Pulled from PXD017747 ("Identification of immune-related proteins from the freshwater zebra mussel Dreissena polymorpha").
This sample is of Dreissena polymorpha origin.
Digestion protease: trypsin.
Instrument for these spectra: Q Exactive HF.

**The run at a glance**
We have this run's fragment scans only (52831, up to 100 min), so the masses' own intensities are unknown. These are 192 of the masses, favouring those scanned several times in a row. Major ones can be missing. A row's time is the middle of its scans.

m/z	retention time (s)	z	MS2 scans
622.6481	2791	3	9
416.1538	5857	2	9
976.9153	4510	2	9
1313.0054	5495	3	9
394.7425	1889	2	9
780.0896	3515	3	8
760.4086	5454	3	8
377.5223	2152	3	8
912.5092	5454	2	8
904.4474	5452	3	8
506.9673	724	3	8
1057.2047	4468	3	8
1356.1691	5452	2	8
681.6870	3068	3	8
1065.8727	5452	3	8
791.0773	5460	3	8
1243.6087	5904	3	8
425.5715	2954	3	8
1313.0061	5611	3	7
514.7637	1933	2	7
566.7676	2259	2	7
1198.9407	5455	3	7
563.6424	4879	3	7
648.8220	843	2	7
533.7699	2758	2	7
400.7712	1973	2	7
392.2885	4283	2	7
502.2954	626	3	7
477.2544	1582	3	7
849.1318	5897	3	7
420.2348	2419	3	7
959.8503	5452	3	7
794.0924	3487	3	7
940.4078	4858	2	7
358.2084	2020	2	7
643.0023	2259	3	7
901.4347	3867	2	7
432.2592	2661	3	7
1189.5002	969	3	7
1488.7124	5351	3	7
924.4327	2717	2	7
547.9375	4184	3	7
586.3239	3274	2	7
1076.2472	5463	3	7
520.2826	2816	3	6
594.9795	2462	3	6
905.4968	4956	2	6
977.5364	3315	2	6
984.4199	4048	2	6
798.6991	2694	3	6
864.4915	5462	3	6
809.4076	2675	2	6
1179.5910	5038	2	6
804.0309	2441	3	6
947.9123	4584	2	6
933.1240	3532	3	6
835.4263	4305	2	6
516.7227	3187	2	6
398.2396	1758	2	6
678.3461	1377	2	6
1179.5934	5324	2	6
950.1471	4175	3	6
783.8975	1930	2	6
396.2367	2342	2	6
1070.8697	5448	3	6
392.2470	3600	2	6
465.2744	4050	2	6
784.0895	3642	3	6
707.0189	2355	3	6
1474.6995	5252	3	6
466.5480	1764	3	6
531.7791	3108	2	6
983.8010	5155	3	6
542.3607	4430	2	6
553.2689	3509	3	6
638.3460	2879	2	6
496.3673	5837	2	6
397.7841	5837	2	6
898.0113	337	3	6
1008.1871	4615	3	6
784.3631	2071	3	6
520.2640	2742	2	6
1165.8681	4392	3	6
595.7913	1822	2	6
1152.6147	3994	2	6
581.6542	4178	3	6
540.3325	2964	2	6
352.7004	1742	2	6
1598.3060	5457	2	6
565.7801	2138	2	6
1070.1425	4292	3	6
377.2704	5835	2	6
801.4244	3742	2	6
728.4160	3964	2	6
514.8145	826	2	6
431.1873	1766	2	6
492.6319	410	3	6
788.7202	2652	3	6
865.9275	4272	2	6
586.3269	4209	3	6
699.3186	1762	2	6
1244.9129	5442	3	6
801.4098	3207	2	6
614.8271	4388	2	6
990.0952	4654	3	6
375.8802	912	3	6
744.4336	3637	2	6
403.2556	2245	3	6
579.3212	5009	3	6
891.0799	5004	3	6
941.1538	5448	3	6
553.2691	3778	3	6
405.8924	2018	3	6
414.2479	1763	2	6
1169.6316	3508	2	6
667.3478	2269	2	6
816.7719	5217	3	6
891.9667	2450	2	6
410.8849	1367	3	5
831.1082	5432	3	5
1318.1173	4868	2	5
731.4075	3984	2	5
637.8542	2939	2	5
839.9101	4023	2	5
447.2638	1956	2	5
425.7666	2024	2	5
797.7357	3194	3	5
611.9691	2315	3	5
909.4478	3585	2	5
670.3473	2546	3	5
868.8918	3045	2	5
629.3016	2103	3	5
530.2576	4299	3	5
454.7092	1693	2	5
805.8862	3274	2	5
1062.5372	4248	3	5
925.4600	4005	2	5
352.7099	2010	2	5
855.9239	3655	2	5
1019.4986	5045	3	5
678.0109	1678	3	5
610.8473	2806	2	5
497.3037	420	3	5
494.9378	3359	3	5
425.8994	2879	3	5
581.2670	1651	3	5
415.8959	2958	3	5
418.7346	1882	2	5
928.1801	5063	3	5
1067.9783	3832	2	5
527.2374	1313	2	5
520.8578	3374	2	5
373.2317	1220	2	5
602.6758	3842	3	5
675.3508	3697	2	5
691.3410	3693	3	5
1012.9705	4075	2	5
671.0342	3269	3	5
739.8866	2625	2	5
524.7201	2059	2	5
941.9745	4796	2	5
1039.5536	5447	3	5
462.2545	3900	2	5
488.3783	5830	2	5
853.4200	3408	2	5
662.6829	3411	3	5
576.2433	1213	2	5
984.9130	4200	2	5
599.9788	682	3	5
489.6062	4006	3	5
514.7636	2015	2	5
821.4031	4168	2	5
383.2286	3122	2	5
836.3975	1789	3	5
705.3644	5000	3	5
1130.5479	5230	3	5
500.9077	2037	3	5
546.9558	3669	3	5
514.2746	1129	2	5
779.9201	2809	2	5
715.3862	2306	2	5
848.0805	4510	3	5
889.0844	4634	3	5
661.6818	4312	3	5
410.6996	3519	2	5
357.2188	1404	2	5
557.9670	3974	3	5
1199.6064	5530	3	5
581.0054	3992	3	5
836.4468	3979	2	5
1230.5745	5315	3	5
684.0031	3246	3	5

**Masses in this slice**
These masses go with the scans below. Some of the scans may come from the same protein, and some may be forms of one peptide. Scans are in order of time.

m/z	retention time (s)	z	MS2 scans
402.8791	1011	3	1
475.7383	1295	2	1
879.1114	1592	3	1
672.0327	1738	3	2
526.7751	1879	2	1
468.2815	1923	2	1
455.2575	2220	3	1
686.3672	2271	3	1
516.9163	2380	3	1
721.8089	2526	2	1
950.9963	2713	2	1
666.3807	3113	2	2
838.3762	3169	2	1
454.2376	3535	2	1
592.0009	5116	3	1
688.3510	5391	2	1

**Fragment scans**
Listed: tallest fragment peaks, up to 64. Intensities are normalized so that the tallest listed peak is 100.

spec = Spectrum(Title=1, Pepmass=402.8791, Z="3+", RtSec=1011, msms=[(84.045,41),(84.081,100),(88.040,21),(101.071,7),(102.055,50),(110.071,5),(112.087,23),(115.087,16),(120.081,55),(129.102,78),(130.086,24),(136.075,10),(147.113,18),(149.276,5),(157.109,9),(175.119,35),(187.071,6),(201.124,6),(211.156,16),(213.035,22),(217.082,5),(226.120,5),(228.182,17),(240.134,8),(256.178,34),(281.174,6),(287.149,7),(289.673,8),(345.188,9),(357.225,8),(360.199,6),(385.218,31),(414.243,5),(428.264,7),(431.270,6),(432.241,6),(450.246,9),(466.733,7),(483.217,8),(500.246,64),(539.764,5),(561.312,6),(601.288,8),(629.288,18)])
Ranked matches:
#1 RVEDEFRQK (very strong)
Ion assignments: {"84.045": "Imm-E-H2O", "84.081": "Imm-K-NH3", "88.040": "Imm-D", "101.071": "Imm-Q", "102.055": "Imm-E", "112.087": "Imm-R-NH3", "120.081": "b2-NH3++", "129.102": "y1-H2O", "130.086": "y1-NH3", "147.113": "y1", "228.182": "a2", "256.178": "b2", "289.673": "y4++", "345.188": "y5-H2O++", "357.225": "a3", "385.218": "b3", "414.243": "y3-NH3", "431.270": "y3", "466.733": "b7++", "483.217": "b4-NH3", "500.246": "b4", "561.312": "y4-NH3", "629.288": "b5"}

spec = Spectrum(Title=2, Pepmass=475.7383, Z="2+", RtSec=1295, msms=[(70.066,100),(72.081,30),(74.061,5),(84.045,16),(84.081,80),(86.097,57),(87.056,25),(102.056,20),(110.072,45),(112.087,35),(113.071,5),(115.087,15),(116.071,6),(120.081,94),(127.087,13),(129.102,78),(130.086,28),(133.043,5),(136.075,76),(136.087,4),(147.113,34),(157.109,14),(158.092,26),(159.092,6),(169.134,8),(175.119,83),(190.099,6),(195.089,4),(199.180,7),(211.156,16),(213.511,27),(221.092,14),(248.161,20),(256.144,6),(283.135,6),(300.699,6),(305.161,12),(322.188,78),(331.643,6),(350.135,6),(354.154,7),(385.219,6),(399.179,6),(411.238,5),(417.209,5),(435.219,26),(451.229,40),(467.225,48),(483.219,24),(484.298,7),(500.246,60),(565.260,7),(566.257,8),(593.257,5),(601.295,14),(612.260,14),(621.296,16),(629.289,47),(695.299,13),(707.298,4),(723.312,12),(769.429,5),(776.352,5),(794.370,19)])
Against scan 1, the neutral mass is about 256.15 Da lighter. Shared peaks include scan 1's b3, b4 and b5. Shifted by that mass: that scan's y3 to 175.119 (y1 here).
Ranked matches:
#1 RVEDEFR (very strong)
Ion assignments: {"72.081": "Imm-V", "84.045": "Imm-E-H2O", "102.056": "Imm-E", "112.087": "Imm-R-NH3", "120.081": "Imm-F", "157.109": "y1-H2O", "158.092": "y1-NH3", "175.119": "y1", "305.161": "y2-NH3", "322.188": "y2", "385.219": "b3", "451.229": "y3", "467.225": "precursor-NH3++", "483.219": "b4-NH3", "500.246": "b4", "566.257": "y4", "601.295": "a5", "612.260": "b5-NH3", "629.289": "b5", "695.299": "y5", "776.352": "b6", "794.370": "y6"}
Likely interfering peptide: GGFHGHNPWGSGSK [z=3] - y1 147.113, b4 399.179, y5 435.219, b6 593.257, y6 621.296, b7 707.298

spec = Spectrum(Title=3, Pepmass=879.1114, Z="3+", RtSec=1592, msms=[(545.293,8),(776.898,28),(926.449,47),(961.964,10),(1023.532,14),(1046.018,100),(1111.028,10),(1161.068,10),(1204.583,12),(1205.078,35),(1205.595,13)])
Ranked matches:
#1 KVSTEPAAPSDSAASGRPPAGGGVANAGR (strong)
Ion assignments: {"545.293": "b5", "776.898": "y18++", "926.449": "y21++", "961.964": "y22++", "1023.532": "y12", "1046.018": "y24++", "1161.068": "y26++", "1204.583": "y27++"}

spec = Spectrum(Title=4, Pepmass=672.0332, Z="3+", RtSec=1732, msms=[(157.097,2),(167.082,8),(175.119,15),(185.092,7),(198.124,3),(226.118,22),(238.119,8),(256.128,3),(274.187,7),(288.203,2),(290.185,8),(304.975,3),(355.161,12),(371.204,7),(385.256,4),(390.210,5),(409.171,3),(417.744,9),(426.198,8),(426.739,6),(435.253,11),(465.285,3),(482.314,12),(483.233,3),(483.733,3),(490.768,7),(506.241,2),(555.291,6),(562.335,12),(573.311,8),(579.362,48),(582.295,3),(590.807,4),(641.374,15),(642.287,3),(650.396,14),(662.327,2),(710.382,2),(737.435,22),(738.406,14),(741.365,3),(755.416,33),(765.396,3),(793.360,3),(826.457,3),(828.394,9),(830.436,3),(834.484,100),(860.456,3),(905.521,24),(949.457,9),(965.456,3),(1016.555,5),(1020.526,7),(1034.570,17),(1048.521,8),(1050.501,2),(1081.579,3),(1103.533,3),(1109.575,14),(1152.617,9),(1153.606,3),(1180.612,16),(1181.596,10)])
Ranked matches:
#1 RKNIENPQEAPSAPPPIR (very strong)
Ion assignments: {"157.097": "internal PS-CO", "167.082": "internal PS-H2O", "175.119": "y1", "185.092": "internal PS", "198.124": "internal PQ-CO", "226.118": "internal PQ", "238.119": "internal APS-H2O", "256.128": "internal APS", "288.203": "y2", "290.185": "y5++", "355.161": "internal PQE", "385.256": "y3", "417.744": "y8++", "426.198": "internal PQEA", "426.739": "b7++", "465.285": "y4-NH3", "482.314": "y4", "490.768": "b8++", "555.291": "b9++", "562.335": "y5-NH3", "579.362": "y5", "582.295": "b10-NH3++", "590.807": "b10++", "641.374": "b5", "650.396": "y6", "737.435": "y7", "755.416": "b6", "834.484": "y8", "905.521": "y9", "1016.555": "y10-H2O", "1034.570": "y10", "1081.579": "a9", "1109.575": "b9", "1152.617": "a10", "1180.612": "b10"}

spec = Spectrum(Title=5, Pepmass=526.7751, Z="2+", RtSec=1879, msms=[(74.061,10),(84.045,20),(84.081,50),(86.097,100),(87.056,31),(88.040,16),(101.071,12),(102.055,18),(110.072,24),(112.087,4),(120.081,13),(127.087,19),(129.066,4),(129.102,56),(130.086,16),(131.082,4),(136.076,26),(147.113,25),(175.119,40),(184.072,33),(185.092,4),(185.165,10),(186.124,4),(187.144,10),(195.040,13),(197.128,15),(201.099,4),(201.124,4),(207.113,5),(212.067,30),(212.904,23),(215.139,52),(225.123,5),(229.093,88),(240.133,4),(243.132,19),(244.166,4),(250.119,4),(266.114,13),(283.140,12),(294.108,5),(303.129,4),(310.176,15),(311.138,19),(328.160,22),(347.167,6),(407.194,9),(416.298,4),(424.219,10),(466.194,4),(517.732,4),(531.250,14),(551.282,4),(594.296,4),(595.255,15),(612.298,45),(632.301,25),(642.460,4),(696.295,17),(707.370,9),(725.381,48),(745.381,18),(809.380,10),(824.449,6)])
Ranked matches:
#1 NNVLSTNYK (strong)
Ion assignments: {"74.061": "Imm-T", "84.081": "Imm-K-NH3", "86.097": "Imm-L/I", "87.056": "a1", "129.102": "y1-H2O", "130.086": "y1-NH3", "136.076": "Imm-Y", "147.113": "y1", "201.099": "a2", "201.124": "internal LS", "212.067": "b2-NH3", "229.093": "b2", "303.129": "internal STN", "310.176": "y2", "311.138": "b3-NH3", "328.160": "b3", "407.194": "y3-NH3", "424.219": "y3", "466.194": "internal STNY", "612.298": "y5", "707.370": "y6-H2O", "725.381": "y6", "824.449": "y7"}

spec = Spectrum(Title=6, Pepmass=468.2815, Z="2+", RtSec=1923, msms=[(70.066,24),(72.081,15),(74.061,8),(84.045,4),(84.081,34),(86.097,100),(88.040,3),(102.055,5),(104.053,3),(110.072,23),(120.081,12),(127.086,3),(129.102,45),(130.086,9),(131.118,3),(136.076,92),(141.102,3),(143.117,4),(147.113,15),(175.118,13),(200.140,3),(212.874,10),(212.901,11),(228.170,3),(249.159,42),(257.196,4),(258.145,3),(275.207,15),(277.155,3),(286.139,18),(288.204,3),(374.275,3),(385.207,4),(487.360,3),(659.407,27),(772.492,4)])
Ranked matches:
#1 YLGDIVKK (very strong)
Ion assignments: {"72.081": "Imm-V", "84.081": "Imm-K-NH3", "86.097": "Imm-L/I", "88.040": "Imm-D", "129.102": "y1-H2O", "130.086": "y1-NH3", "136.076": "Imm-Y", "147.113": "y1", "228.170": "internal VK", "249.159": "a2", "257.196": "y2-H2O", "275.207": "y2", "277.155": "b2", "286.139": "internal LGD", "374.275": "y3", "385.207": "internal GDIV", "487.360": "y4", "659.407": "y6", "772.492": "y7"}

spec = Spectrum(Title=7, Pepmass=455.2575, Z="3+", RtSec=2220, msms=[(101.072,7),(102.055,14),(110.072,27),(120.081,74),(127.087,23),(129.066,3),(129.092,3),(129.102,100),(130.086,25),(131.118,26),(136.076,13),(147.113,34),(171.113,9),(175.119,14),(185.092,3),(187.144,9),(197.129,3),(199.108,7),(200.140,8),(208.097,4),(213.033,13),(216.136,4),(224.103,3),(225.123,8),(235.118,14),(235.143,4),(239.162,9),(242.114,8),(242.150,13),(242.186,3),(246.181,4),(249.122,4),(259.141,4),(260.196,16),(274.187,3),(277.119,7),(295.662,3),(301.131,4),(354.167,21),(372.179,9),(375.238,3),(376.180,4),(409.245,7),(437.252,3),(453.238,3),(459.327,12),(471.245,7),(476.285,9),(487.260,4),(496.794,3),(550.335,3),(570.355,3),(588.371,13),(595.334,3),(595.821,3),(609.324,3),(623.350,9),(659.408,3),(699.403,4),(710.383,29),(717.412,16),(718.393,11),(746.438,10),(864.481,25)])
Ranked matches:
#1 HPHVFSGLQTLK (strong)
Ion assignments: {"101.072": "Imm-Q", "110.072": "Imm-H", "120.081": "Imm-F", "129.102": "y1-H2O", "130.086": "y1-NH3", "147.113": "y1", "235.118": "b2", "242.186": "y2-H2O", "260.196": "y2", "354.167": "b3-H2O", "372.179": "b3", "453.238": "b4-H2O", "471.245": "b4", "496.794": "y9++", "609.324": "b11++", "659.408": "y6", "746.438": "y7"}

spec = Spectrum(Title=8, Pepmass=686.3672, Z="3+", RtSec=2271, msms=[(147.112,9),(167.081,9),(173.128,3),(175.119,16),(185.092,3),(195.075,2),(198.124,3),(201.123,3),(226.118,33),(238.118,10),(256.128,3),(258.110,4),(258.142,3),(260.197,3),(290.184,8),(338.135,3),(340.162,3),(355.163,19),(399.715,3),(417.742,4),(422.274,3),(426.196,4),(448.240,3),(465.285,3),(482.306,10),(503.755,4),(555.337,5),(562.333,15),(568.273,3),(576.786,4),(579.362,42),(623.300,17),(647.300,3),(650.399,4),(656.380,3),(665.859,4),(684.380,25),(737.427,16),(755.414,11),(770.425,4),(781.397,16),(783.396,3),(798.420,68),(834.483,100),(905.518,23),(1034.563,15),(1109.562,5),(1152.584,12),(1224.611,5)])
Against scan 4, this peptide measures about 43.00 Da heavier. The peaks in common include scan 4's y5, y5++, y6, y7, y8, y8++, y9 and y10. Shifted by that mass, divided by the ion's charge: scan 4's b5 to 684.380, b6 to 798.420, b7++ to 448.240, b9 to 1152.584, b9++ to 576.786.
Ranked matches:
#1 RK[Carbamyl]NIENPQEAPSAPPPIR (strong)
#2 [Carbamyl]-RKNIENPQEAPSAPPPIR (very weak)
Ion assignments, taking the likeliest candidate: {"167.081": "internal PS-H2O", "175.119": "y1", "185.092": "internal PS", "198.124": "internal PQ-CO", "226.118": "internal PQ", "238.118": "internal APS-H2O", "256.128": "internal APS", "258.110": "internal QE", "290.184": "y5++", "340.162": "internal NPQ", "355.163": "internal PQE", "399.715": "b6++", "417.742": "y8++", "426.196": "internal PQEA", "448.240": "b7++", "465.285": "y4-NH3", "482.306": "y4", "503.755": "b8-NH3++", "555.337": "b4", "562.333": "y5-NH3", "568.273": "b9-NH3++", "576.786": "b9++", "579.362": "y5", "650.399": "y6", "656.380": "a5", "684.380": "b5", "737.427": "y7", "770.425": "a6", "781.397": "b6-NH3", "798.420": "b6", "834.483": "y8", "905.518": "y9", "1034.563": "y10", "1152.584": "b9"}

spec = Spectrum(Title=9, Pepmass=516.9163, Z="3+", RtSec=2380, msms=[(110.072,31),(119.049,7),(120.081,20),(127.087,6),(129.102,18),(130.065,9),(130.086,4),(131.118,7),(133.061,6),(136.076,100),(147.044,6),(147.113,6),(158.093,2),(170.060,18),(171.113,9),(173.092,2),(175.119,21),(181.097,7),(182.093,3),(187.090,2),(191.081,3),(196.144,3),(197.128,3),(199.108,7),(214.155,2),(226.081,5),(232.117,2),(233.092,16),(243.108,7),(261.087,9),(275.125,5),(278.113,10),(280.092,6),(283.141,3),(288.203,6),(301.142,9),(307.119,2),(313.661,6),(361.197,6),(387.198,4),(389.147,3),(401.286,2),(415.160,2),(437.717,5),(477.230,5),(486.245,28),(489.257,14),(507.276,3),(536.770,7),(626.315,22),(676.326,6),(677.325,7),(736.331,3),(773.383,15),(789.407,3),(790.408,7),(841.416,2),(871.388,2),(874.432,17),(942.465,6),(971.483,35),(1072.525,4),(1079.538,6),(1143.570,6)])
Ranked matches:
#1 YNQATPTFHQWR (very strong)
Ion assignments: {"110.072": "Imm-H", "120.081": "Imm-F", "136.076": "Imm-Y", "158.093": "y1-NH3", "171.113": "internal TP-CO", "173.092": "internal AT", "175.119": "y1", "181.097": "internal TP-H2O", "199.108": "internal TP", "243.108": "internal NQ", "261.087": "b2-NH3", "278.113": "b2", "313.661": "y4++", "361.197": "y2", "387.198": "y5++", "389.147": "b3-NH3", "437.717": "y6++", "486.245": "y7++", "489.257": "y3", "536.770": "y8++", "626.315": "y4", "773.383": "y5", "874.432": "y6", "971.483": "y7", "1072.525": "y8", "1143.570": "y9"}

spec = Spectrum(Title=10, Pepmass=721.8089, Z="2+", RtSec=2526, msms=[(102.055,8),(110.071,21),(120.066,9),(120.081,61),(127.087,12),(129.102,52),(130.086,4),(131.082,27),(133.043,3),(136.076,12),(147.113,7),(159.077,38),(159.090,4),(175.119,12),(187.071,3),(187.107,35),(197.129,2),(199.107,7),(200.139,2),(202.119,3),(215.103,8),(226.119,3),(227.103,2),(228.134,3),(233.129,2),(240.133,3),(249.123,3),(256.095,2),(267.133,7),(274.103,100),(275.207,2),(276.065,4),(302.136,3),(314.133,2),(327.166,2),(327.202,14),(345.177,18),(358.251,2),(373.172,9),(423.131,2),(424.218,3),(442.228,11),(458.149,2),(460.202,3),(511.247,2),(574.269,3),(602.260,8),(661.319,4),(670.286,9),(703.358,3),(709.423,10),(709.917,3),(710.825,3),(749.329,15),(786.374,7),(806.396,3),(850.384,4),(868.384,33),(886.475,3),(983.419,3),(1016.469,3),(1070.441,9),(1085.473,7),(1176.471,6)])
Ranked matches:
#1 SADVSDPTKDC[Carbamidomethyl]FT (very strong)
Ion assignments: {"102.055": "y1-H2O", "120.066": "y1", "120.081": "Imm-F", "131.082": "a2", "133.043": "Imm-C(cam)", "159.077": "b2", "187.071": "internal AD", "187.107": "internal VS", "199.107": "internal PT", "215.103": "internal DV", "249.123": "y2-H2O", "256.095": "b3-H2O", "267.133": "y2", "274.103": "b3", "276.065": "internal DC[Carbamidomethyl]", "302.136": "internal DVS", "314.133": "internal DPT", "327.202": "internal PTK", "345.177": "a4", "373.172": "b4", "423.131": "internal DC[Carbamidomethyl]F", "442.228": "internal DPTK", "460.202": "b5", "602.260": "internal PTKDC[Carbamidomethyl]", "670.286": "y5", "749.329": "internal PTKDC[Carbamidomethyl]F", "850.384": "y7-H2O", "868.384": "y7", "983.419": "y8", "1016.469": "b10", "1070.441": "y9", "1176.471": "b11"}

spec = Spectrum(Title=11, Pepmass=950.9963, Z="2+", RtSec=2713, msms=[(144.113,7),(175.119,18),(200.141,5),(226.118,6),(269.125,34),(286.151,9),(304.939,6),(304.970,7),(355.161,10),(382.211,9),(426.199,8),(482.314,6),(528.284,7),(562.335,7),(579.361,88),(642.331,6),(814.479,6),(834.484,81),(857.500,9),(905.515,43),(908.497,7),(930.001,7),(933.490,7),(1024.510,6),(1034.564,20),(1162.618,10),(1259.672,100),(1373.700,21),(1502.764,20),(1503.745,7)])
Compared with scan 8, the neutral mass is about 156.10 Da lighter. Recurring here: scan 8's y1, y4, y5, y8, y9 and y10. Moved by the same mass: that scan's b5 to 528.284 (b4 here), b6 to 642.331 (b5 here).
Ranked matches:
#1 [Carbamyl]-KNIENPQEAPSAPPPIR (moderate)
#2 K[Carbamyl]NIENPQEAPSAPPPIR (very weak)
Ion assignments, taking the likeliest candidate: {"144.113": "a1", "175.119": "y1", "226.118": "internal PQ", "269.125": "b2-NH3", "286.151": "b2", "355.161": "internal PQE", "382.211": "b3-NH3", "426.199": "internal PQEA", "482.314": "y4", "528.284": "b4", "562.335": "y5-NH3", "579.361": "y5", "642.331": "b5", "834.484": "y8", "905.515": "y9", "1034.564": "y10", "1162.618": "y11", "1259.672": "y12", "1373.700": "y13", "1502.764": "y14"}

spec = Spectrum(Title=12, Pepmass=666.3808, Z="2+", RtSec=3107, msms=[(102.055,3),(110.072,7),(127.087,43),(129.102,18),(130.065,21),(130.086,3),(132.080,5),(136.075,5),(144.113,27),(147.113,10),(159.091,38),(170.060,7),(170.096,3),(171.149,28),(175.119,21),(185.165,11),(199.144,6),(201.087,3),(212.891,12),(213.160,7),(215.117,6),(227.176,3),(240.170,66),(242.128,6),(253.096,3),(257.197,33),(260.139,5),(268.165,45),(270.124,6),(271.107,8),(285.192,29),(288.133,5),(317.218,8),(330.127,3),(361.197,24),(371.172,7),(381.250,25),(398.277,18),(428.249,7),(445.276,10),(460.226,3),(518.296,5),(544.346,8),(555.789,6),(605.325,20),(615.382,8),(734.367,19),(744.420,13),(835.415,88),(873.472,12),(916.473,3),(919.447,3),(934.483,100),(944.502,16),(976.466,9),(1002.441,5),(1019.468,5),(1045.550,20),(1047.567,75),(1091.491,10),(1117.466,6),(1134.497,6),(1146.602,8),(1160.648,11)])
Ranked matches:
#1 KGVLNC[Carbamidomethyl]LMIGVK (weak)
Ion assignments: {"129.102": "y1-H2O", "130.086": "y1-NH3", "147.113": "y1", "257.197": "a3", "268.165": "b3-NH3", "285.192": "b3", "381.250": "b4-NH3", "398.277": "b4", "916.473": "b8", "934.483": "y8", "1047.567": "y9"}
Likely interfering peptide: WTTAEEAVQGIK [z=2] - b2 288.133, y3 317.218, y4 445.276, y5 544.346, y6 615.382, y7 744.420, y8 873.472, y9 944.502, y10 1045.550, y11 1146.602

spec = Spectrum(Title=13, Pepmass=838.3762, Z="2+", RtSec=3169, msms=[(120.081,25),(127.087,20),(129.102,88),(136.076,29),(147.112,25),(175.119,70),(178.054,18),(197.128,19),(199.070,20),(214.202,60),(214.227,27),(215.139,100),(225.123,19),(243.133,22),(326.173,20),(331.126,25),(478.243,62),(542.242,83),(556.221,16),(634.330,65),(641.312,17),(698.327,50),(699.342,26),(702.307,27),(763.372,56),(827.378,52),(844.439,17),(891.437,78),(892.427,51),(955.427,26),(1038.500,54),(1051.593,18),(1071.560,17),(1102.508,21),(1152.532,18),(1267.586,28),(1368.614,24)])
Ranked matches:
#1 ELTDNFQEGVGYM[Oxidation]R selected as M+1 (very strong)
Ion assignments: {"120.081": "Imm-F", "136.076": "Imm-Y", "175.119": "y1", "215.139": "a2", "225.123": "b2-H2O", "243.133": "b2", "326.173": "b3-H2O", "331.126": "internal TDN", "478.243": "y4-CH4SO", "542.242": "y4", "556.221": "b5-NH3", "634.330": "y6-CH4SO", "641.312": "y5", "698.327": "y6", "702.307": "b6-H2O", "763.372": "y7-CH4SO", "827.378": "y7", "891.437": "y8-CH4SO", "955.427": "y8", "1038.500": "y9-CH4SO", "1102.508": "y9", "1368.614": "y12-CH4SO"}

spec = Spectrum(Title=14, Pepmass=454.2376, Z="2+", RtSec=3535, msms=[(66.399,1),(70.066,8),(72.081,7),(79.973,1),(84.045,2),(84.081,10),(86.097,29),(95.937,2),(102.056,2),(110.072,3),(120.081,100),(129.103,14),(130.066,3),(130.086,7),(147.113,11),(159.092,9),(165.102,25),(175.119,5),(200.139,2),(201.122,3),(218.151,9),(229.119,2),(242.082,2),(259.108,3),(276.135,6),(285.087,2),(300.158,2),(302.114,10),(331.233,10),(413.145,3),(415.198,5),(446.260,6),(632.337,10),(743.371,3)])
Ranked matches:
#1 FQWDLAK (very strong)
Ion assignments: {"84.045": "Imm-Q-NH3", "84.081": "Imm-K-NH3", "86.097": "Imm-L/I", "120.081": "Imm-F", "129.103": "y1-H2O", "130.086": "y1-NH3", "147.113": "y1", "159.092": "Imm-W", "200.139": "y2-H2O", "201.122": "y2-NH3", "218.151": "y2", "229.119": "internal DL", "259.108": "b2-NH3", "276.135": "b2", "300.158": "internal DLA", "302.114": "internal WD", "331.233": "y3", "415.198": "internal WDL", "446.260": "y4", "632.337": "y5", "743.371": "y6-NH3"}

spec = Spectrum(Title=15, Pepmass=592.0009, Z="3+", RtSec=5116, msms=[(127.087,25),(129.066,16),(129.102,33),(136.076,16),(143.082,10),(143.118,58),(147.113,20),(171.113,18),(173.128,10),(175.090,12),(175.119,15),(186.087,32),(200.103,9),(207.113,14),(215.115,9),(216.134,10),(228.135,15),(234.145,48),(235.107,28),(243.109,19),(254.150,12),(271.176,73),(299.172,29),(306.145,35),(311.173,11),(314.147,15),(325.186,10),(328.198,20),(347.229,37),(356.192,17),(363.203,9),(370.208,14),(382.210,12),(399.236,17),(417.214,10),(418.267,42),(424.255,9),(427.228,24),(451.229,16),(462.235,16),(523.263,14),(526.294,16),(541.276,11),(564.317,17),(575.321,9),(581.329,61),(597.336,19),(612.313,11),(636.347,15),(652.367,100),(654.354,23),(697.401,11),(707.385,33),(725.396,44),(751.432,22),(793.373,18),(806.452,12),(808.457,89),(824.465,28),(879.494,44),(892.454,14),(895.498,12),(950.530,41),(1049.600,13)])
Ranked matches:
#1 IQISKAHTSGYIQISK (moderate)
Ion assignments: {"129.102": "y1-H2O", "136.076": "Imm-Y", "147.113": "y1", "216.134": "y2-H2O", "234.145": "y2", "347.229": "y3", "424.255": "b4-H2O", "462.235": "internal GYIQ", "751.432": "y6", "808.457": "y7", "879.494": "b8", "895.498": "y8"}

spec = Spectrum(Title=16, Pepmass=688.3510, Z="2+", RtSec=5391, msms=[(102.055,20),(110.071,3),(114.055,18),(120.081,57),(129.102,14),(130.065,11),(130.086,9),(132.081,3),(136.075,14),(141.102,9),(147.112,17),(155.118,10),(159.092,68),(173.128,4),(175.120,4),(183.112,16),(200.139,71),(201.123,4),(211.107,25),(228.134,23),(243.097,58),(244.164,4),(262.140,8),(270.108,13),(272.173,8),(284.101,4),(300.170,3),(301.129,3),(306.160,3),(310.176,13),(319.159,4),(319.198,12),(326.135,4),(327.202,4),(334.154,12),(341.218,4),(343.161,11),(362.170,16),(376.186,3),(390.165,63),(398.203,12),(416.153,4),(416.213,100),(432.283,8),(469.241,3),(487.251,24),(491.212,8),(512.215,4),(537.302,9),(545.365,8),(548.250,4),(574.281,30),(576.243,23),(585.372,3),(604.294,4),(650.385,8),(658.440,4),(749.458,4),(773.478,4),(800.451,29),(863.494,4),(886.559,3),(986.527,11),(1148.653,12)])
Ranked matches:
#1 [Acetyl]-AEFWLISAPGDK (very strong)
Ion assignments: {"102.055": "Imm-E", "114.055": "b1", "120.081": "Imm-F", "129.102": "y1-H2O", "130.086": "y1-NH3", "147.112": "y1", "159.092": "Imm-W", "173.128": "internal IS-CO", "183.112": "internal IS-H2O", "201.123": "internal IS", "243.097": "b2", "262.140": "y2", "270.108": "internal PGD", "272.173": "internal WL-CO", "300.170": "internal WL", "306.160": "internal FW-CO", "319.159": "y3", "334.154": "internal FW", "362.170": "a3", "390.165": "b3", "398.203": "y4-H2O", "416.213": "y4", "469.241": "y5-H2O", "487.251": "y5", "548.250": "a4", "574.281": "y6", "576.243": "b4", "800.451": "y8", "986.527": "y9"}

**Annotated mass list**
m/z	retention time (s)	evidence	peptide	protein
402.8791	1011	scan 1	RVEDEFRQK	V-type proton ATPase subunit C (A0A9D4S624)
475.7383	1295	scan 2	RVEDEFR	V-type proton ATPase subunit C (A0A9D4S624)
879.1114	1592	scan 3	KVSTEPAAPSDSAASGRPPAGGGVANAGR	WH1 domain-containing protein (A0A9D4KVA4)
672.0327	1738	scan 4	RKNIENPQEAPSAPPPIR	WH1 domain-containing protein (A0A9D4KVA4)
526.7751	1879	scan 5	NNVLSTNYK	V-type proton ATPase subunit C (A0A9D4S624)
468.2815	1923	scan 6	YLGDIVKK	V-type proton ATPase subunit C (A0A9D4S624)
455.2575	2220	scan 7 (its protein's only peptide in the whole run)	HPHVFSGLQTLK	Uncharacterized protein (A0A9D4DXV9) (rests on one peptide)
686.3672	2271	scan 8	RK[Carbamyl]NIENPQEAPSAPPPIR (site uncertain)	WH1 domain-containing protein (A0A9D4KVA4)
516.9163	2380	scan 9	YNQATPTFHQWR	WH1 domain-containing protein (A0A9D4KVA4)
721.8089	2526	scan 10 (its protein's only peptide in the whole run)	SADVSDPTKDC[Carbamidomethyl]FT	Uncharacterized protein (A0A9D4LQM6) (rests on one peptide)
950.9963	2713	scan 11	[Carbamyl]-KNIENPQEAPSAPPPIR (site uncertain)	WH1 domain-containing protein (A0A9D4KVA4)
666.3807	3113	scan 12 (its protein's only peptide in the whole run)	KGVLNC[Carbamidomethyl]LMIGVK (only a guess)	Mab-21-like HhH/H2TH-like domain-containing protein (A0A9D4CDF9), if the peptide is right (rests on one peptide)
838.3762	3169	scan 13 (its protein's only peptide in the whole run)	ELTDNFQEGVGYM[Oxidation]R selected as M+1	Uncharacterized protein (A0A9D4LQM6) (rests on one peptide)
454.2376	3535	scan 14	FQWDLAK	V-type proton ATPase subunit C (A0A9D4S624)
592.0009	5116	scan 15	IQISKAHTSGYIQISK (uncertain)	WH1 domain-containing protein (A0A9D4KVA4), if the peptide is right
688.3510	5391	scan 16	[Acetyl]-AEFWLISAPGDK	V-type proton ATPase subunit C (A0A9D4S624)

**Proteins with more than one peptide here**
- Scans 1, 2, 5, 6, 14 and 16: 6 peptides of V-type proton ATPase subunit C (DPMN_015319, A0A9D4S624). These scans cover residues 2-13, 29-37, 105-111, 165-172 and 232-240 of its 387 residues.
- Scans 3, 4, 8, 9 and 11: 4 peptides of WH1 domain-containing protein (DPMN_088848, A0A9D4KVA4). These scans cover residues 70-81, 267-295 and 316-333 of its 469 residues. Scan 15 may belong here too.
- Scans 10 and 13: 2 peptides of Uncharacterized protein (DPMN_024902, A0A9D4LQM6). These scans cover residues 25-38 and 88-100 of its 100 residues.